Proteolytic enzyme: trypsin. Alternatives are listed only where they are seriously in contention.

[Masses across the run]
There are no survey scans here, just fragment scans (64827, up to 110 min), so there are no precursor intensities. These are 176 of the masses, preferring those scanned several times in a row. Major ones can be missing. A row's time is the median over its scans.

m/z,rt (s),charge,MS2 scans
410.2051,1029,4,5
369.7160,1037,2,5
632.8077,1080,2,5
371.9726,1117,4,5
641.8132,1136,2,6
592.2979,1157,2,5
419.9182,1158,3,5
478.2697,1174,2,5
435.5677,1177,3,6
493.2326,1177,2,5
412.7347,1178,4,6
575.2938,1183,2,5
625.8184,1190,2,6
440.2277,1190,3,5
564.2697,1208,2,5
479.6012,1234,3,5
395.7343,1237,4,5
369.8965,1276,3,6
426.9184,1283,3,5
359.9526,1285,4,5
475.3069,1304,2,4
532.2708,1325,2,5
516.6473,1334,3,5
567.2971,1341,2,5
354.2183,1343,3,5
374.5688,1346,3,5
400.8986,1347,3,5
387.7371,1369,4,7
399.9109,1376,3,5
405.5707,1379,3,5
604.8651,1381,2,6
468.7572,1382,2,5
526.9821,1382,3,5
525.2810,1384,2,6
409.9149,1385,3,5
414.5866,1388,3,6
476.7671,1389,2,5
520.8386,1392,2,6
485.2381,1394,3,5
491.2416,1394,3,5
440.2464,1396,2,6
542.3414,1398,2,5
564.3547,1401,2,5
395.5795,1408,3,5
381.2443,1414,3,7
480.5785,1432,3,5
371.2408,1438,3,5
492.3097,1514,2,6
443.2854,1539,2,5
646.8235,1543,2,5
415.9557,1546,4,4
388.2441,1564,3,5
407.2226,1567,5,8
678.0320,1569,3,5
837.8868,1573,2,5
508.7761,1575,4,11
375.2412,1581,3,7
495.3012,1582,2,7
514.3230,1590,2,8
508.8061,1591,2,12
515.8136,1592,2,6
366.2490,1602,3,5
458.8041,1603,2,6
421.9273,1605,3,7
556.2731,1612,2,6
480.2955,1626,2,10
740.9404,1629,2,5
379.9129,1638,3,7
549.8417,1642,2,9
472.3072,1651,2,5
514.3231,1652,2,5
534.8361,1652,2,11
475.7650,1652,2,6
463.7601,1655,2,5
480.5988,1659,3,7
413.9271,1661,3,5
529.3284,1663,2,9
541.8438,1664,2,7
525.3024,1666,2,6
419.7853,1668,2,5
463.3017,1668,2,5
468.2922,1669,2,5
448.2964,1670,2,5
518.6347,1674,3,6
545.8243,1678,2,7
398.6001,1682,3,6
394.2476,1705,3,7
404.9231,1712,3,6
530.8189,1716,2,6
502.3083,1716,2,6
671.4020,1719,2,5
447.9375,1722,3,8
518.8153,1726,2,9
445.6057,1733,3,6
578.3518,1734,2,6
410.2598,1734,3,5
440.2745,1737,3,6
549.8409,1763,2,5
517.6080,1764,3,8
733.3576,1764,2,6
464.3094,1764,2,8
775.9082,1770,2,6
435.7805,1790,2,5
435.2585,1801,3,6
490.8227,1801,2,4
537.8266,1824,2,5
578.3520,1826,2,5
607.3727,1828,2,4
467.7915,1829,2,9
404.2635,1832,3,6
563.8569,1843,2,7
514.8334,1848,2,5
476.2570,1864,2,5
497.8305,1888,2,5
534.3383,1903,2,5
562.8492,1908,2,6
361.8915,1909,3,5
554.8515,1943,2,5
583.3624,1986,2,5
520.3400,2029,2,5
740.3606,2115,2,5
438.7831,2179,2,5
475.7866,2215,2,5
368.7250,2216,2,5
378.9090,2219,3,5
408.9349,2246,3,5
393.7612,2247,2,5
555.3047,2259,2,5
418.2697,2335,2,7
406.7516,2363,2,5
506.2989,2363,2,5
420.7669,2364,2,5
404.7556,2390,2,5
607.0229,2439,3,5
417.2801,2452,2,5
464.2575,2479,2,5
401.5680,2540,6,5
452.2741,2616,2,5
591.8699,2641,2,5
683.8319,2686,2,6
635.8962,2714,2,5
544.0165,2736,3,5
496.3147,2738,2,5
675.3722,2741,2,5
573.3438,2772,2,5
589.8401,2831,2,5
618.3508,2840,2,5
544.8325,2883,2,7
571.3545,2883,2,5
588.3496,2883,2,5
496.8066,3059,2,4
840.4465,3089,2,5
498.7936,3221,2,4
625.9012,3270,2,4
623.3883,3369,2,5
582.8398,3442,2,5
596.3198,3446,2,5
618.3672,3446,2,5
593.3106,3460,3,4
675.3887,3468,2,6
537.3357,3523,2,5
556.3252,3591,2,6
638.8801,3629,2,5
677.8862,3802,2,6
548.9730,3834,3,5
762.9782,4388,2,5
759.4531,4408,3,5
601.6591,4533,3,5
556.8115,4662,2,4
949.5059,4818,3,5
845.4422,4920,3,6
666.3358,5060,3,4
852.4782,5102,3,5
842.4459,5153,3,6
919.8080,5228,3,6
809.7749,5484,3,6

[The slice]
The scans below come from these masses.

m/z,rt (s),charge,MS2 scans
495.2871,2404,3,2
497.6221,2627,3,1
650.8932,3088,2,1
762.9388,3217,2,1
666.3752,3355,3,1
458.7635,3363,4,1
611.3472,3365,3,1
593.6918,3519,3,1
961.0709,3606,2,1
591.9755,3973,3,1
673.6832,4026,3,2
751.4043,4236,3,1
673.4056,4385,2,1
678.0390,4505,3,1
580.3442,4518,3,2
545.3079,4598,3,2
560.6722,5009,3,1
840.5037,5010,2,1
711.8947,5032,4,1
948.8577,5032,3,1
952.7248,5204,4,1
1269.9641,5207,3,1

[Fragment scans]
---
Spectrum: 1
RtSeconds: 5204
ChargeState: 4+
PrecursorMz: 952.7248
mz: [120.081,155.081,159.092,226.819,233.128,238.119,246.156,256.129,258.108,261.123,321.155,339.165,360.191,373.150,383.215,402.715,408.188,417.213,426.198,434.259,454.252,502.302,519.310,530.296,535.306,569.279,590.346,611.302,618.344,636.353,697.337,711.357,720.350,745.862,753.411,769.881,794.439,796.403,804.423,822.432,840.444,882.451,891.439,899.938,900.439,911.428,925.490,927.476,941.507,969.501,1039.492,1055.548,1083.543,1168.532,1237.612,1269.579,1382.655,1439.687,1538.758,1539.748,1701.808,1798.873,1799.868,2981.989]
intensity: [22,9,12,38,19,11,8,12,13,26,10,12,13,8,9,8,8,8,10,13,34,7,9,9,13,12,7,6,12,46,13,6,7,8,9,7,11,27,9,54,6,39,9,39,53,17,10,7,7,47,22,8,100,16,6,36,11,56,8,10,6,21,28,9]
Suggested sequence: [+304.2071]-ETTWFNPGTTSLAEGLPYVGLTEQDVQDAHAR (firm, 99%)
Assigned peaks: 120.081 [imm. F] | 155.081 [internal PG] | 159.092 [imm. W] | 233.128 [internal PY-CO] | 238.119 [internal PGT-H2O] | 246.156 [y2] | 256.129 [internal PGT] | 258.108 [internal EQ] | 261.123 [internal PY] | 360.191 [internal PYV] | 383.215 [y3] | 417.213 [internal PYVG] | 434.259 [b1] | 454.252 [y4] | 530.296 [internal PYVGL] | 535.306 [b2] | 569.279 [y5] | 618.344 [b3-H2O] | 636.353 [b3] | 697.337 [y6] | 720.350 [y13^2] | 769.881 [y14^2] | 794.439 [a4] | 796.403 [y7] | 804.423 [b4-H2O] | 822.432 [b4] | 899.938 [y16^2] | 900.439 [y16^2 M+1] | 911.428 [y8] | 941.507 [a5] | 969.501 [b5] | 1039.492 [y9] | 1055.548 [a6] | 1083.543 [b6] | 1168.532 [y10] | 1237.612 [b8] | 1269.579 [y11] | 1382.655 [y12] | 1538.758 [y14] | 1701.808 [y15] | 1798.873 [y16] | 1799.868 [y16 M+1]

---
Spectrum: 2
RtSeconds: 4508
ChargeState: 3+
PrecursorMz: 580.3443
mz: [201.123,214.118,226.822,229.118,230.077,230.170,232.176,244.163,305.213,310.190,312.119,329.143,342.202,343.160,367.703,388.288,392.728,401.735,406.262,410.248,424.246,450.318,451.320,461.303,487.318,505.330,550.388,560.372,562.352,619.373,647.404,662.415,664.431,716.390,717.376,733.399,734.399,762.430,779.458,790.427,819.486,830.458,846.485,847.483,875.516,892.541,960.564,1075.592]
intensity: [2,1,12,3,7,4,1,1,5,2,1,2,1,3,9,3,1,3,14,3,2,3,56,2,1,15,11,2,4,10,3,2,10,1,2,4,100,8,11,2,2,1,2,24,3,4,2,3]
Suggested sequence: [+304.2071]-TVNDILDNVK[+304.2071] (firm, 99%)
Assigned peaks: 201.123 [internal DI-CO] | 214.118 [internal VN] | 229.118 [internal DI] | 230.077 [internal ND] | 305.213 [whole tag] | 329.143 [internal VND] | 342.202 [internal DIL] | 343.160 [internal NDI] | 406.262 [b1] | 451.320 [y1] | 487.318 [b2-H2O] | 505.330 [b2] | 550.388 [y2] | 619.373 [b3] | 647.404 [y3-NH3] | 664.431 [y3] | 716.390 [b4-H2O] | 717.376 [b4-NH3] | 734.399 [b4] | 762.430 [y4-NH3] | 779.458 [y4] | 819.486 [a5] | 830.458 [b5-NH3] | 847.483 [b5] | 875.516 [y5-NH3] | 892.541 [y5] | 960.564 [b6] | 1075.592 [b7]

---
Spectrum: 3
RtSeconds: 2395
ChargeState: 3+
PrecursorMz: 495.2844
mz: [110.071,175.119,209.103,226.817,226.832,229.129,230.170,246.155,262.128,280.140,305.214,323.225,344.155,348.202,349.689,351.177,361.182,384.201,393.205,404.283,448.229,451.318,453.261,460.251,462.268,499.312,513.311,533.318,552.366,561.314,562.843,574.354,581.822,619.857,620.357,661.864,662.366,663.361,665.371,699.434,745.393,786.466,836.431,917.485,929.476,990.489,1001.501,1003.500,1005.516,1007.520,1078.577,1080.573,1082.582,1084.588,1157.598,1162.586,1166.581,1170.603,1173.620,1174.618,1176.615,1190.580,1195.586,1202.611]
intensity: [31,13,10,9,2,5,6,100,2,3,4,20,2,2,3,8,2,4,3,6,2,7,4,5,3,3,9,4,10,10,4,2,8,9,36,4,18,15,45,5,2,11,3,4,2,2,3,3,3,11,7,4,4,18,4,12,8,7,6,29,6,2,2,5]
Suggested sequence: HAAAPLHSFTK[+304.2071] (firm, 99%)
Assigned peaks: 110.071 [imm. H] | 209.103 [b2] | 262.128 [b3-H2O] | 280.140 [b3] | 305.214 [whole tag] | 348.202 [internal PLH] | 349.689 [b7^2] | 351.177 [b4] | 384.201 [b8-H2O^2] | 393.205 [b8^2] | 448.229 [b5] | 451.318 [y1] | 453.261 [y5-H2O^2] | 462.268 [y5^2] | 533.318 [a6] | 552.366 [y2] | 561.314 [b6] | 665.371 [y10-NH3^2] | 699.434 [y3] | 786.466 [y4]

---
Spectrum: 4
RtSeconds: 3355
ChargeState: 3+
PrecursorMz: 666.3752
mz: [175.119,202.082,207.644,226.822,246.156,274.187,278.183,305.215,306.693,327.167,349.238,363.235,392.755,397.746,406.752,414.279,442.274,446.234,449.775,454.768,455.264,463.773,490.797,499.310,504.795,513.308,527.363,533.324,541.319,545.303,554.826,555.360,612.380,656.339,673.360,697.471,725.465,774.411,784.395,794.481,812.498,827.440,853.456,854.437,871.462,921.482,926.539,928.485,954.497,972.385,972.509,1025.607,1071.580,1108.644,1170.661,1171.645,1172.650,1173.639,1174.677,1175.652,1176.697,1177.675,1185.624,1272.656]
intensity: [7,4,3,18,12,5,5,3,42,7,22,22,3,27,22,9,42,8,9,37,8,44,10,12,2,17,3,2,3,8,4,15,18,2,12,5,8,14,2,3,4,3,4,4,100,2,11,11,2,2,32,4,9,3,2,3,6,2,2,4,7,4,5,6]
Suggested sequence: [+304.2071]-HIGLSNVTPTQVAEAR (firm, 99%)
Assigned peaks: 175.119 [y1] | 202.082 [internal SN] | 246.156 [y2] | 278.183 [b2^2] | 305.215 [whole tag] | 306.693 [b3^2] | 327.167 [internal PTQ] | 363.235 [b4^2] | 397.746 [b5-H2O^2] | 406.752 [b5^2] | 414.279 [a1] | 442.274 [b1] | 446.234 [y4] | 454.768 [b6-H2O^2] | 455.264 [b6-NH3^2] | 463.773 [b6^2] | 504.795 [b7-NH3^2] | 513.308 [b7^2] | 527.363 [a2] | 545.303 [y5] | 554.826 [b8-H2O^2] | 555.360 [b2] | 612.380 [b3] | 656.339 [y6-NH3] | 673.360 [y6] | 697.471 [a4] | 725.465 [b4] | 774.411 [y7] | 794.481 [b5-H2O] | 812.498 [b5] | 853.456 [y8-H2O] | 854.437 [y8-NH3] | 871.462 [y8] | 926.539 [b6] | 954.497 [y9-H2O] | 972.509 [y9] | 1025.607 [b7] | 1071.580 [y10] | 1108.644 [b8-H2O] | 1185.624 [y11] | 1272.656 [y12]

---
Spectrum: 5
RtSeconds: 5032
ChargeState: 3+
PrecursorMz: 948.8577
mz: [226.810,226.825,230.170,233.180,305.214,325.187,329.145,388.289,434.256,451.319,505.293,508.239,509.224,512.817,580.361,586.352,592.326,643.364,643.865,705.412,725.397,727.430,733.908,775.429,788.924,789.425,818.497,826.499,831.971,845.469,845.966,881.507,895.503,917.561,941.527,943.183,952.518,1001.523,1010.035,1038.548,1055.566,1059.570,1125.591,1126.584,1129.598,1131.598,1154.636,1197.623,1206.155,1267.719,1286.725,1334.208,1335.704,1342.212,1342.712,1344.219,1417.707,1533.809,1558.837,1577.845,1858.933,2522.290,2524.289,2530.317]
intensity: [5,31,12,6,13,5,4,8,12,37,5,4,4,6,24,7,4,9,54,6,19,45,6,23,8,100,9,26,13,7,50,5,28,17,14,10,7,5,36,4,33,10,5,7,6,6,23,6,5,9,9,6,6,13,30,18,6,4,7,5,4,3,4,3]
Suggested sequence: [+304.2071]-EASK[+304.2071]FDYQIVNDVFEK[+304.2071] (firm, 99%)
Assigned peaks: 305.214 [whole tag] | 329.145 [internal VND] | 434.256 [b1] | 451.319 [y1] | 505.293 [b2] | 512.817 [b4^2] | 580.361 [y2] | 586.352 [b5^2] | 592.326 [b3] | 643.865 [b6^2] | 725.397 [b7^2] | 727.430 [y3] | 789.425 [b8^2] | 826.499 [y4] | 845.966 [b9^2] | 895.503 [b10^2] | 941.527 [y5] | 943.183 [parent-NH3^3] | 952.518 [b11^2] | 1001.523 [b12-NH3^2] | 1010.035 [b12^2] | 1038.548 [y6-NH3] | 1055.566 [y6] | 1059.570 [b13^2] | 1154.636 [y7] | 1197.623 [b15^2] | 1206.155 [y15^2] | 1267.719 [y8] | 1286.725 [b6] | 1558.837 [y10] | 1577.845 [b8]

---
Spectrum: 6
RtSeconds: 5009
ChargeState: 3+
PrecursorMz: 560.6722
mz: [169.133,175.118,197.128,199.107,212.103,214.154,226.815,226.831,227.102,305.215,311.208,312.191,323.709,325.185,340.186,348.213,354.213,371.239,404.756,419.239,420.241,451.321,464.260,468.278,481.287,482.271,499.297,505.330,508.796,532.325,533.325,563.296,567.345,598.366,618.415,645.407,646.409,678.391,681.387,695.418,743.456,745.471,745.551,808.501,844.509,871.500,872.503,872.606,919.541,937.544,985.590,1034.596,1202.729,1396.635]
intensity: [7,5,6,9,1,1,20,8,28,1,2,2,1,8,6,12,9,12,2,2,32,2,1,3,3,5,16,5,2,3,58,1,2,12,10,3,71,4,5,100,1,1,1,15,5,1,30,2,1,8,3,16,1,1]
Suggested sequence: [+304.2071]-DLLPELPVQPVR (firm, 99%)
Assigned peaks: 169.133 [internal PV-CO] | 175.118 [y1] | 197.128 [internal PV] | 199.107 [internal PE-CO] | 227.102 [internal PE] | 305.215 [whole tag] | 325.185 [internal PVQ] | 340.186 [internal LPE] | 348.213 [y6^2] | 354.213 [y3-NH3] | 371.239 [y3] | 404.756 [y7^2] | 420.241 [b1] | 481.287 [y4-H2O] | 482.271 [y4-NH3] | 499.297 [y4] | 505.330 [a2] | 508.796 [y9-H2O^2] | 533.325 [b2] | 598.366 [y5] | 618.415 [a3] | 646.409 [b3] | 678.391 [y6-NH3] | 695.418 [y6] | 743.456 [b4] | 808.501 [y7] | 844.509 [a5] | 872.503 [b5] | 919.541 [y8-H2O] | 937.544 [y8] | 985.590 [b6] | 1034.596 [y9]

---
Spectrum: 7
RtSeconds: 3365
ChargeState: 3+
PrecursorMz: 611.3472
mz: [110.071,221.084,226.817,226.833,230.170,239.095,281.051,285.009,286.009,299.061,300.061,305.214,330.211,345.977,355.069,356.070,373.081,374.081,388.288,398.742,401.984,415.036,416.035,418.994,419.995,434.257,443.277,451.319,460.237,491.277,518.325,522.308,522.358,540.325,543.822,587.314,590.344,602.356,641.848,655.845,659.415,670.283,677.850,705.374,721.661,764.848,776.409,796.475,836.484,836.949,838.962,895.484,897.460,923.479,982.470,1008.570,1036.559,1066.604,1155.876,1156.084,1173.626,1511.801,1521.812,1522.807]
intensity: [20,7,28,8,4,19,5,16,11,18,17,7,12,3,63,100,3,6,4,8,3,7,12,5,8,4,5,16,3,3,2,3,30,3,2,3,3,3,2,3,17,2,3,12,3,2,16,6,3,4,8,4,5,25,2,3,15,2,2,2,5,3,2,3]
Suggested sequence: [+304.2071]-EGVDAFIHHAK[+304.2071] (firm, 99%)
Assigned peaks: 110.071 [imm. H] | 305.214 [whole tag] | 330.211 [y3^2] | 398.742 [y4^2] | 434.257 [b1] | 451.319 [y1] | 491.277 [b2] | 522.358 [y2] | 587.314 [b8^2] | 590.344 [b3] | 655.845 [b9^2] | 659.415 [y3] | 705.374 [b4] | 776.409 [b5] | 796.475 [y4] | 895.484 [a6] | 923.479 [b6] | 1008.570 [a7] | 1036.559 [b7] | 1173.626 [b8]

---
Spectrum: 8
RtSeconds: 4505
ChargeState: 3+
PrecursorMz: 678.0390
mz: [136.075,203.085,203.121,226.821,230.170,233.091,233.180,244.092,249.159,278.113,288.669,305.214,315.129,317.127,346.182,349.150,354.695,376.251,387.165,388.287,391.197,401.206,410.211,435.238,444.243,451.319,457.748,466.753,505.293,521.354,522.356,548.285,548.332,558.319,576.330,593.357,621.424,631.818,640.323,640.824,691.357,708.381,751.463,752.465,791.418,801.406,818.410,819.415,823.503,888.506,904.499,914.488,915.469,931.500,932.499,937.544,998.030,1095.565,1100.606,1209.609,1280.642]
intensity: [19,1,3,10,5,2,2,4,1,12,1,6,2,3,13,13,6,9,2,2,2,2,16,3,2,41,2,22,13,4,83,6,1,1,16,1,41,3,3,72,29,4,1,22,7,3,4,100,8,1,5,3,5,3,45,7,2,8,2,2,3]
Suggested sequence: [+304.2071]-AEADQIYNAMVAK[+304.2071] (firm, 99%)
Assigned peaks: 136.075 [imm. Y] | 203.085 [internal AM] | 244.092 [internal DQ] | 278.113 [internal YN] | 305.214 [whole tag] | 315.129 [internal ADQ] | 317.127 [internal NAM] | 349.150 [internal YNA] | 376.251 [b1] | 391.197 [internal IYN] | 451.319 [y1] | 505.293 [b2] | 522.356 [y2] | 548.332 [a3] | 558.319 [b3-H2O] | 576.330 [b3] | 621.424 [y3] | 691.357 [b4] | 752.465 [y4] | 791.418 [a5] | 801.406 [b5-H2O] | 819.415 [b5] | 823.503 [y5] | 904.499 [a6] | 914.488 [b6-H2O] | 915.469 [b6-NH3] | 932.499 [b6] | 937.544 [y6] | 1095.565 [b7] | 1100.606 [y7] | 1209.609 [b8] | 1280.642 [b9]

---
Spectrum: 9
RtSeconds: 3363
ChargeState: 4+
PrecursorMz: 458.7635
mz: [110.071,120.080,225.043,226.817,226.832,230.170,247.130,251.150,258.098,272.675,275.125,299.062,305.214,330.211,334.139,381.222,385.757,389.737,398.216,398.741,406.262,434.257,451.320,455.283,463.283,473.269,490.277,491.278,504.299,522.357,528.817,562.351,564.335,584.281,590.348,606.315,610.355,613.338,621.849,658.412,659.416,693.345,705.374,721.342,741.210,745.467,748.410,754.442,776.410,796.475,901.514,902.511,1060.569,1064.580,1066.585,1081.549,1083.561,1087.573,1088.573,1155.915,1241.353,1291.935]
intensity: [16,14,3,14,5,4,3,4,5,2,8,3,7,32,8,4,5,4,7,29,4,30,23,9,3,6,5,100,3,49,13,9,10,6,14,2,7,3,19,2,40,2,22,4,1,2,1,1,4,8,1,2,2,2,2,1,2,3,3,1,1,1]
Same neutral mass as scan 7, in a different charge state and at about the same time. Shared peaks include scan 7's b4, b5, y1, y2, y3, y3^2, y4 and y4^2.
Suggested sequence: [+304.2071]-EGVDAFIHHAK[+304.2071] (firm, 99%)
Assigned peaks: 110.071 [imm. H] | 120.080 [imm. F] | 247.130 [internal HH-CO] | 251.150 [internal IH] | 275.125 [internal HH] | 305.214 [whole tag] | 330.211 [y3^2] | 334.139 [internal DAF] | 398.216 [internal FIH] | 398.741 [y4^2] | 406.262 [a1] | 434.257 [b1] | 451.320 [y1] | 455.283 [y5^2] | 463.283 [a2] | 473.269 [b2-H2O] | 491.278 [b2] | 522.357 [y2] | 528.817 [y6^2] | 562.351 [a3] | 564.335 [y7^2] | 590.348 [b3] | 613.338 [y8-NH3^2] | 621.849 [y8^2] | 659.416 [y3] | 705.374 [b4] | 776.410 [b5] | 796.475 [y4]

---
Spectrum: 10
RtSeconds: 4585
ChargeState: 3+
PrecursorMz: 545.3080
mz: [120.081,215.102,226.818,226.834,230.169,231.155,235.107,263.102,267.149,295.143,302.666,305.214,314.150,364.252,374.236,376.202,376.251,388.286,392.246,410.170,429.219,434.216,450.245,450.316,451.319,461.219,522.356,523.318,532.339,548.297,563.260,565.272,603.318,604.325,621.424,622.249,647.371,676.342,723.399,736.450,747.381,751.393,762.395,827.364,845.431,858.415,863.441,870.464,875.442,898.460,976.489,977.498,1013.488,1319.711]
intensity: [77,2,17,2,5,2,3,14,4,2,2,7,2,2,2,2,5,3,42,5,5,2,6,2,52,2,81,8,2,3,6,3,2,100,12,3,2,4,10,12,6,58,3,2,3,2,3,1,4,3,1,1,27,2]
Suggested sequence: [+304.2071]-SPDFFDVAK[+304.2071] (firm, 99%)
Assigned peaks: 120.081 [imm. F] | 215.102 [internal DV] | 235.107 [internal DF-CO] | 263.102 [internal DF] | 267.149 [internal FF-CO] | 295.143 [internal FF] | 305.214 [whole tag] | 364.252 [a1] | 392.246 [b1] | 410.170 [internal DFF] | 451.319 [y1] | 522.356 [y2] | 604.325 [b3] | 621.424 [y3] | 622.249 [internal PDFFD] | 723.399 [a4] | 736.450 [y4] | 751.393 [b4] | 870.464 [a5] | 898.460 [b5] | 1013.488 [b6]

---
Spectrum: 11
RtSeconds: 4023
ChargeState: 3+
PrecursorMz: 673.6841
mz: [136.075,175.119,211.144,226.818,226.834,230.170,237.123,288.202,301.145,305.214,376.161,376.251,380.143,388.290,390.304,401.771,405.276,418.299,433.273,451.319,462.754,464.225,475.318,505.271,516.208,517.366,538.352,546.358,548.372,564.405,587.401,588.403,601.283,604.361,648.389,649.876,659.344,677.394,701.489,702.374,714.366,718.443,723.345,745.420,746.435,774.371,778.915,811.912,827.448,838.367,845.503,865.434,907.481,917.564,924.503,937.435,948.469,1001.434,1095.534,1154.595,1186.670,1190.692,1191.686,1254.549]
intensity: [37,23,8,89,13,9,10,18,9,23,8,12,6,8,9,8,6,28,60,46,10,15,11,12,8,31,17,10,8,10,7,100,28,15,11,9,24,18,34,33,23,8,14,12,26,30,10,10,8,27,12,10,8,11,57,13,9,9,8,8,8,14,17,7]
Suggested sequence: [+304.2071]-IVAITDTYDAM[+15.9949]TTQR (firm, 99%)
Assigned peaks: 136.075 [imm. Y] | 175.119 [y1] | 305.214 [whole tag] | 380.143 [internal DTY] | 390.304 [a1] | 418.299 [b1] | 505.271 [y4] | 517.366 [b2] | 588.403 [b3] | 659.344 [y6-CH4SO] | 701.489 [b4] | 723.345 [y6] | 774.371 [y7-CH4SO] | 838.367 [y7] | 917.564 [b6] | 937.435 [y8-CH4SO] | 1001.434 [y8]

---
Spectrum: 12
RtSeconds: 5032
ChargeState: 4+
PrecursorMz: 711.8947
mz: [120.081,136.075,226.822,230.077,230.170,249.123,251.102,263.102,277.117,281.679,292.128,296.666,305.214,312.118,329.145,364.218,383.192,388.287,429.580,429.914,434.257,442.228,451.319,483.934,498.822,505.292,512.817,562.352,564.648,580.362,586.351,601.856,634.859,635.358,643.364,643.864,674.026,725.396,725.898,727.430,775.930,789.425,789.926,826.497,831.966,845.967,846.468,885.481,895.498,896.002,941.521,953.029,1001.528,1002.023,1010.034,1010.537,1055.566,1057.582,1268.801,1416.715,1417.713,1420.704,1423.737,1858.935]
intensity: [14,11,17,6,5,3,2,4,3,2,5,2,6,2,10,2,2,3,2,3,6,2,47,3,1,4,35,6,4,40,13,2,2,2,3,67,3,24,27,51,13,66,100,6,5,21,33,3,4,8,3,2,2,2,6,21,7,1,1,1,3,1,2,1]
Same neutral mass as scan 5, in a different charge state and at about the same time. Recurring here: that scan's b10^2, b12^2, y1, y2, y3, y4, y5 and y6.
Suggested sequence: [+304.2071]-EASK[+304.2071]FDYQIVNDVFEK[+304.2071] (firm, 99%)
Assigned peaks: 120.081 [imm. F] | 136.075 [imm. Y] | 230.077 [internal ND] | 249.123 [internal FE-CO] | 263.102 [internal FD] | 277.117 [internal FE] | 281.679 [y2-H2O^2] | 292.128 [internal YQ] | 305.214 [whole tag] | 329.145 [internal VND] | 364.218 [y3^2] | 434.257 [b1] | 442.228 [internal IVND] | 451.319 [y1] | 505.292 [b2] | 512.817 [b4^2] | 562.352 [y2-H2O] | 580.362 [y2] | 586.351 [b5^2] | 634.859 [b6-H2O^2] | 635.358 [b6-H2O^2 M+1] | 643.864 [b6^2] | 725.396 [b7^2] | 725.898 [b7^2 M+1] | 727.430 [y3] | 789.425 [b8^2] | 789.926 [b8^2 M+1] | 826.497 [y4] | 845.967 [b9^2] | 846.468 [b9^2 M+1] | 895.498 [b10^2] | 896.002 [b10^2 M+1] | 941.521 [y5] | 1001.528 [b12-NH3^2] | 1002.023 [b12-NH3^2 M+1] | 1010.034 [b12^2] | 1055.566 [y6]

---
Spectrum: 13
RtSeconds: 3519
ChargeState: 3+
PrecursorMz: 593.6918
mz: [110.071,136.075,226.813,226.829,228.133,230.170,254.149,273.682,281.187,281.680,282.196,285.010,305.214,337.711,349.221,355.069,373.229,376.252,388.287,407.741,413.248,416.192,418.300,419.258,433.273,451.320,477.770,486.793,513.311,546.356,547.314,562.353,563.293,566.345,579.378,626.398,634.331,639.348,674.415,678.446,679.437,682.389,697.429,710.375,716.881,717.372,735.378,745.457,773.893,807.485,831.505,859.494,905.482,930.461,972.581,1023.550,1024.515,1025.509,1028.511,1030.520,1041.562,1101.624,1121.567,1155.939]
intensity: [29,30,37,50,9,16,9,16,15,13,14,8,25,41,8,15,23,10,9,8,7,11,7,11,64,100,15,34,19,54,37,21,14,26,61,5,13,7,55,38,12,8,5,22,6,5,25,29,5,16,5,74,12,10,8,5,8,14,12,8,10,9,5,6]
Suggested sequence: [+304.2071]-QLQANIEVQK[+304.2071] (firm, 99%)
Assigned peaks: 228.133 [internal NI] | 281.680 [y2-NH3^2] | 305.214 [whole tag] | 433.273 [b1] | 451.320 [y1] | 546.356 [b2] | 562.353 [y2-NH3] | 579.378 [y2] | 674.415 [b3] | 678.446 [y3] | 745.457 [b4] | 807.485 [y4] | 831.505 [a5] | 859.494 [b5] | 972.581 [b6] | 1101.624 [b7]
Further peaks fit a co-eluting peptide: [+304.2071]-NQYYGITAGPAYR (3+), giving 547.314 [b2] | 563.293 [y5] | 634.331 [y6] | 710.375 [b3] | 735.378 [y7] | 905.482 [y9] | 930.461 [b5]

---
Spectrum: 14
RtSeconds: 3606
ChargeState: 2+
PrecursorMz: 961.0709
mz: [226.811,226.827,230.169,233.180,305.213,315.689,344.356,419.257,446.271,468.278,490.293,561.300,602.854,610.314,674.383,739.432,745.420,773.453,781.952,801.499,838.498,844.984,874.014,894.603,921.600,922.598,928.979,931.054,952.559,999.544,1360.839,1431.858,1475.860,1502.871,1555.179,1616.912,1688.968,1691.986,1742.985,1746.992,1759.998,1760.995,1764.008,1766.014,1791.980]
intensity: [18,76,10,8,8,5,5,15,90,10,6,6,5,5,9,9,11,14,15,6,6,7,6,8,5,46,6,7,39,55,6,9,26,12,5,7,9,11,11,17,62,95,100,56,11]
Suggested sequence: [+304.2071]-NAK[+304.2071]PEVLDSIAR (firm, 99%)
Assigned peaks: 305.213 [whole tag] | 419.257 [b1] | 446.271 [y4] | 490.293 [b2] | 561.300 [y5] | 674.383 [y6] | 773.453 [y7] | 781.952 [b9^2] | 838.498 [b10^2] | 874.014 [b11^2] | 894.603 [a3] | 922.598 [b3] | 952.559 [parent-NH3^2] | 999.544 [y9] | 1360.839 [b7] | 1431.858 [y10] | 1475.860 [b8] | 1502.871 [y11] | 1746.992 [b11]

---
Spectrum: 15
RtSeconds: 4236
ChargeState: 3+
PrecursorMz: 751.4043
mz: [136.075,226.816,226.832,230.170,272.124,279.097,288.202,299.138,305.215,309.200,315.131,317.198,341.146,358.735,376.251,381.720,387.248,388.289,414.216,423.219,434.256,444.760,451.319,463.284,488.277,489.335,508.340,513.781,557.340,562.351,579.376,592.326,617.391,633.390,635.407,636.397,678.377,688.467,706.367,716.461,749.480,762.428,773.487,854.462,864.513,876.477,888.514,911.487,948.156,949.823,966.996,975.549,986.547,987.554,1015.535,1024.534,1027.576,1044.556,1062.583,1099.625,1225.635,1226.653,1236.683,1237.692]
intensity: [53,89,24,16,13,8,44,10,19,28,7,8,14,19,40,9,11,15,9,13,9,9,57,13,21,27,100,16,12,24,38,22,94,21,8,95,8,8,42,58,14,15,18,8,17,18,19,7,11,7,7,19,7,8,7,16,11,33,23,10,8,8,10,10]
Suggested sequence: [+304.2071]-ALQVGDSSYYDLGAGK[+304.2071] (firm, 99%)
Assigned peaks: 136.075 [imm. Y] | 272.124 [internal VGD] | 279.097 [internal YD] | 305.215 [whole tag] | 376.251 [b1] | 451.319 [y1] | 489.335 [b2] | 508.340 [y2] | 562.351 [y3-NH3] | 579.376 [y3] | 617.391 [b3] | 636.397 [y4] | 688.467 [a4] | 716.461 [b4] | 749.480 [y5] | 773.487 [b5] | 864.513 [y6] | 888.514 [b6] | 975.549 [b7] | 1027.576 [y7] | 1044.556 [b8-H2O] | 1062.583 [b8] | 1225.635 [b9]

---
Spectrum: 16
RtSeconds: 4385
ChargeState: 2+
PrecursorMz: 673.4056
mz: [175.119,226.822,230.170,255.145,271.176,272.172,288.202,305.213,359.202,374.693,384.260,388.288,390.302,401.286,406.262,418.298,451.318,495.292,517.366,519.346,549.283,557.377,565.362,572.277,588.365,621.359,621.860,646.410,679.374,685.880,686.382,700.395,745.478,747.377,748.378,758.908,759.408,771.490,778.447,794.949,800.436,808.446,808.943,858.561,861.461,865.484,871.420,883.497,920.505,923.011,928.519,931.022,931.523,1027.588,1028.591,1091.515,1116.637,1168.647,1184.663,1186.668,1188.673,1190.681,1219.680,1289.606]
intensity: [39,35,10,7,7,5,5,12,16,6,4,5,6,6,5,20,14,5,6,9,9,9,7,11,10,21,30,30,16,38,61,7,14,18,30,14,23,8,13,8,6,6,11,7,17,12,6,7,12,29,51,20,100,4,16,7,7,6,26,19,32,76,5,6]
Suggested sequence: [+304.2071]-LVEVLESPR (firm, 99%)
Assigned peaks: 175.119 [y1] | 255.145 [y2-NH3] | 272.172 [y2] | 305.213 [whole tag] | 359.202 [y3] | 390.302 [a1] | 418.298 [b1] | 517.366 [b2] | 646.410 [b3] | 700.395 [y6] | 745.478 [b4] | 858.561 [b5]
Further peaks fit a co-eluting peptide: [+304.2071]-LLDEGRAGENVGVLLR (3+), giving 288.202 [y2] | 401.286 [y3] | 557.377 [y5] | 1027.588 [y10] | 1116.637 [b8]

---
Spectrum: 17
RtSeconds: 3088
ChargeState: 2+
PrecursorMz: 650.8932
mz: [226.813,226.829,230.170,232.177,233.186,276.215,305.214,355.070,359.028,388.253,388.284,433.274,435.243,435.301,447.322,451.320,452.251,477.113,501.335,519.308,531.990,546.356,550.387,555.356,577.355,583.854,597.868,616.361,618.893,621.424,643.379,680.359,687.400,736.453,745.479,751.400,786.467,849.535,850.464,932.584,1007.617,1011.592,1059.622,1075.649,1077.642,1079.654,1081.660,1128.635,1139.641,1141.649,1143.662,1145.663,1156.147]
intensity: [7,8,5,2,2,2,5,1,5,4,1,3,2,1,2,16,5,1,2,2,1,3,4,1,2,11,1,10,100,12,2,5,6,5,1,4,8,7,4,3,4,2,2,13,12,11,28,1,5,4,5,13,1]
Suggested sequence: unassigned

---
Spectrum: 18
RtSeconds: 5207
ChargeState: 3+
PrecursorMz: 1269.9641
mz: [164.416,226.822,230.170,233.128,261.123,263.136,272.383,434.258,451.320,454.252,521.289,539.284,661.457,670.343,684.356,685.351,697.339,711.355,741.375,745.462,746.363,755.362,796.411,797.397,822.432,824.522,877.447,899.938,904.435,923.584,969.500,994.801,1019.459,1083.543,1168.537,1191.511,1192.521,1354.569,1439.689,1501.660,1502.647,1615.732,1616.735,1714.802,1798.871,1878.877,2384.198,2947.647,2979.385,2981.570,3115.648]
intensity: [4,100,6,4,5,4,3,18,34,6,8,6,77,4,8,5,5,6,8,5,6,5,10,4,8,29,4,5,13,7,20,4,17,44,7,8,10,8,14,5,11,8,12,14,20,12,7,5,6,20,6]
The same neutral mass as scan 1, at another charge and at about the same time. The peaks in common include scan 1's b5, b6, y4, y6, y7, y10, y16 and y16^2.
Suggested sequence: [+304.2071]-ETTWFNPGTTSLAEGLPYVGLTEQDVQDAHAR (good, 90%)
Assigned peaks: 434.258 [b1] | 454.252 [y4] | 697.339 [y6] | 796.411 [y7] | 822.432 [b4] | 899.938 [y16^2] | 969.500 [b5] | 1083.543 [b6] | 1168.537 [y10] | 1798.871 [y16]

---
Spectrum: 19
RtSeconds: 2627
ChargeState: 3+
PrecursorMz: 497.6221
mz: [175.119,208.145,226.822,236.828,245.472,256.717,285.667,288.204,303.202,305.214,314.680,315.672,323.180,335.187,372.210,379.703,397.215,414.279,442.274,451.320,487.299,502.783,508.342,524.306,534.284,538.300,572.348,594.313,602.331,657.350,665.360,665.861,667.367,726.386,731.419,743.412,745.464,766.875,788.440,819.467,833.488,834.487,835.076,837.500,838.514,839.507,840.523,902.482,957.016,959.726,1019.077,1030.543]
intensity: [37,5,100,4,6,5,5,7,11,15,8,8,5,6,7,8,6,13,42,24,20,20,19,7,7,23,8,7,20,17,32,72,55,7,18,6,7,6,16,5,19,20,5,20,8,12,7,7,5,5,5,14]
Suggested sequence: [+304.2071]-RQNGPFAQIR (firm, 99%)
Assigned peaks: 175.119 [y1] | 288.204 [y2] | 305.214 [whole tag] | 372.210 [b4-NH3^2] | 487.299 [y4] | 502.783 [b6^2] | 538.300 [b7^2] | 572.348 [b2-NH3] | 602.331 [b8^2] | 731.419 [y6] | 743.412 [b4-NH3] | 788.440 [y7] | 902.482 [y8] | 1030.543 [y9]

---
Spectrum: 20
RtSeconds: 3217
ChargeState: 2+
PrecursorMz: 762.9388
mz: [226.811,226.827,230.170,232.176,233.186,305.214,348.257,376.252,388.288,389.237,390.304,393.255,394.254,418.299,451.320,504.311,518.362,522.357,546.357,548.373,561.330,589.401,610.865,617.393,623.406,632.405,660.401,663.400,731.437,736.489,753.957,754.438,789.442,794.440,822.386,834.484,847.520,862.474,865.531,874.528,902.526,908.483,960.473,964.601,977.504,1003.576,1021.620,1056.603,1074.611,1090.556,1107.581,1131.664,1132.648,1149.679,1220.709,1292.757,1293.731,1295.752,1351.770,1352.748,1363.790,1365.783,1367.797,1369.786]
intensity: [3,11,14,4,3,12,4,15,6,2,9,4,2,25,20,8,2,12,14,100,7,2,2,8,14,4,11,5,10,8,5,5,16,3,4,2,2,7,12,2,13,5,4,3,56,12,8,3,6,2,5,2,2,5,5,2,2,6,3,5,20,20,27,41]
Suggested sequence: [+304.2071]-IQANMDPK[+304.2071] (firm, 99%)
Assigned peaks: 305.214 [whole tag] | 390.304 [a1] | 418.299 [b1] | 451.320 [y1] | 518.362 [a2] | 546.357 [b2] | 548.373 [y2] | 589.401 [a3] | 617.393 [b3] | 663.400 [y3] | 731.437 [b4] | 794.440 [y4] | 834.484 [a5] | 862.474 [b5] | 908.483 [y5] | 960.473 [b6-NH3] | 977.504 [b6] | 1090.556 [y7-NH3] | 1107.581 [y7]

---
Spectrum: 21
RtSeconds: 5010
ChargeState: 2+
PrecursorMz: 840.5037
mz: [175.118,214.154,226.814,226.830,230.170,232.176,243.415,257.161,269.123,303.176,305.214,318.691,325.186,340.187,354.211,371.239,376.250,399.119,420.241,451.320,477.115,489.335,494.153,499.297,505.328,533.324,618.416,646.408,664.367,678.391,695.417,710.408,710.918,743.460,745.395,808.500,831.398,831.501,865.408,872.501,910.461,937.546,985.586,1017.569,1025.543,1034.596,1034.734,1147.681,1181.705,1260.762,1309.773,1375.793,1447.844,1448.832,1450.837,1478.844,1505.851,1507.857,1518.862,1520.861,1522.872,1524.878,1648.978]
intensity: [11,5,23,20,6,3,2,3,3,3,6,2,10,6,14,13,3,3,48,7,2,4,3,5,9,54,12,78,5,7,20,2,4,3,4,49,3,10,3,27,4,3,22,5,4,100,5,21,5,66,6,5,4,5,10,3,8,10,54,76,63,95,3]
Same neutral mass as scan 6, at another charge and at about the same time. The peaks in common include that scan's b6, y1, y3, y4, y6, y7, y8 and y9.
Suggested sequence: [+304.2071]-DLLPELPVQPVR (firm, 99%)
Assigned peaks: 175.118 [y1] | 257.161 [y2-NH3] | 305.214 [whole tag] | 325.186 [internal PVQ] | 340.187 [internal LPE] | 354.211 [y3-NH3] | 371.239 [y3] | 420.241 [b1] | 499.297 [y4] | 505.328 [a2] | 533.324 [b2] | 618.416 [a3] | 646.408 [b3] | 664.367 [internal PELPVQ] | 678.391 [y6-NH3] | 695.417 [y6] | 743.460 [b4] | 808.500 [y7] | 831.501 [parent-H2O^2] | 872.501 [b5] | 937.546 [y8] | 985.586 [b6] | 1017.569 [y9-NH3] | 1034.596 [y9] | 1147.681 [y10] | 1181.705 [b8] | 1260.762 [y11] | 1309.773 [b9]

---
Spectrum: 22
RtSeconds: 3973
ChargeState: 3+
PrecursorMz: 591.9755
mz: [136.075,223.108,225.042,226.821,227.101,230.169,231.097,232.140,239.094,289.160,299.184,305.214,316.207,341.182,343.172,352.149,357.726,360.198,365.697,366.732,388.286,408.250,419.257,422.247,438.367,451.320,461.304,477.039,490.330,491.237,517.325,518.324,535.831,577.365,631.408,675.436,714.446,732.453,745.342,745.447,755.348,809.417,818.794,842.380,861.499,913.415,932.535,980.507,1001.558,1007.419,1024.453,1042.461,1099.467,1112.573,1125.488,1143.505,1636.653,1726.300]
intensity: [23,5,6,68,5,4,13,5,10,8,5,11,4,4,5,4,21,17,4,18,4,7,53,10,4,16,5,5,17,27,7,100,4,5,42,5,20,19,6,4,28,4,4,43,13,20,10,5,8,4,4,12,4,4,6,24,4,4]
Suggested sequence: [+304.2071]-NVITEASYTMAGGR (firm, 99%)
Assigned peaks: 136.075 [imm. Y] | 231.097 [internal TE] | 232.140 [y2] | 289.160 [y3] | 305.214 [whole tag] | 343.172 [y4-NH3] | 352.149 [internal SYT] | 360.198 [y4] | 419.257 [b1] | 490.330 [a2] | 491.237 [y5] | 518.324 [b2] | 631.408 [b3] | 714.446 [b4-H2O] | 732.453 [b4] | 755.348 [y7] | 842.380 [y8] | 861.499 [b5] | 913.415 [y9] | 932.535 [b6] | 1001.558 [b7-H2O] | 1024.453 [y10-H2O] | 1042.461 [y10] | 1125.488 [y11-H2O] | 1143.505 [y11]

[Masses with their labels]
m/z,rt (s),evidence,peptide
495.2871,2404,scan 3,HAAAPLHSFTK[+304.2071]
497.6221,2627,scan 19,[+304.2071]-RQNGPFAQIR
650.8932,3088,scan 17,unlabelled
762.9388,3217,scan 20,[+304.2071]-IQANMDPK[+304.2071]
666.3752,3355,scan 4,[+304.2071]-HIGLSNVTPTQVAEAR
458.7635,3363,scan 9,[+304.2071]-EGVDAFIHHAK[+304.2071]
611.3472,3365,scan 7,[+304.2071]-EGVDAFIHHAK[+304.2071]
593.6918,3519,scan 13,[+304.2071]-QLQANIEVQK[+304.2071]
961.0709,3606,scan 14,[+304.2071]-NAK[+304.2071]PEVLDSIAR
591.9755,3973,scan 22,[+304.2071]-NVITEASYTMAGGR
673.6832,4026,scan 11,[+304.2071]-IVAITDTYDAM[+15.9949]TTQR
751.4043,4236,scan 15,[+304.2071]-ALQVGDSSYYDLGAGK[+304.2071]
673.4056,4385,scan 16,[+304.2071]-LVEVLESPR
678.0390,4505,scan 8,[+304.2071]-AEADQIYNAMVAK[+304.2071]
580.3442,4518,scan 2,[+304.2071]-TVNDILDNVK[+304.2071]
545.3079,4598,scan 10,[+304.2071]-SPDFFDVAK[+304.2071]
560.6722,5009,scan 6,[+304.2071]-DLLPELPVQPVR
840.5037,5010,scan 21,[+304.2071]-DLLPELPVQPVR
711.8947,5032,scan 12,[+304.2071]-EASK[+304.2071]FDYQIVNDVFEK[+304.2071]
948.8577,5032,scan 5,[+304.2071]-EASK[+304.2071]FDYQIVNDVFEK[+304.2071]
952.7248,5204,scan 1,[+304.2071]-ETTWFNPGTTSLAEGLPYVGLTEQDVQDAHAR
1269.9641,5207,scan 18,[+304.2071]-ETTWFNPGTTSLAEGLPYVGLTEQDVQDAHAR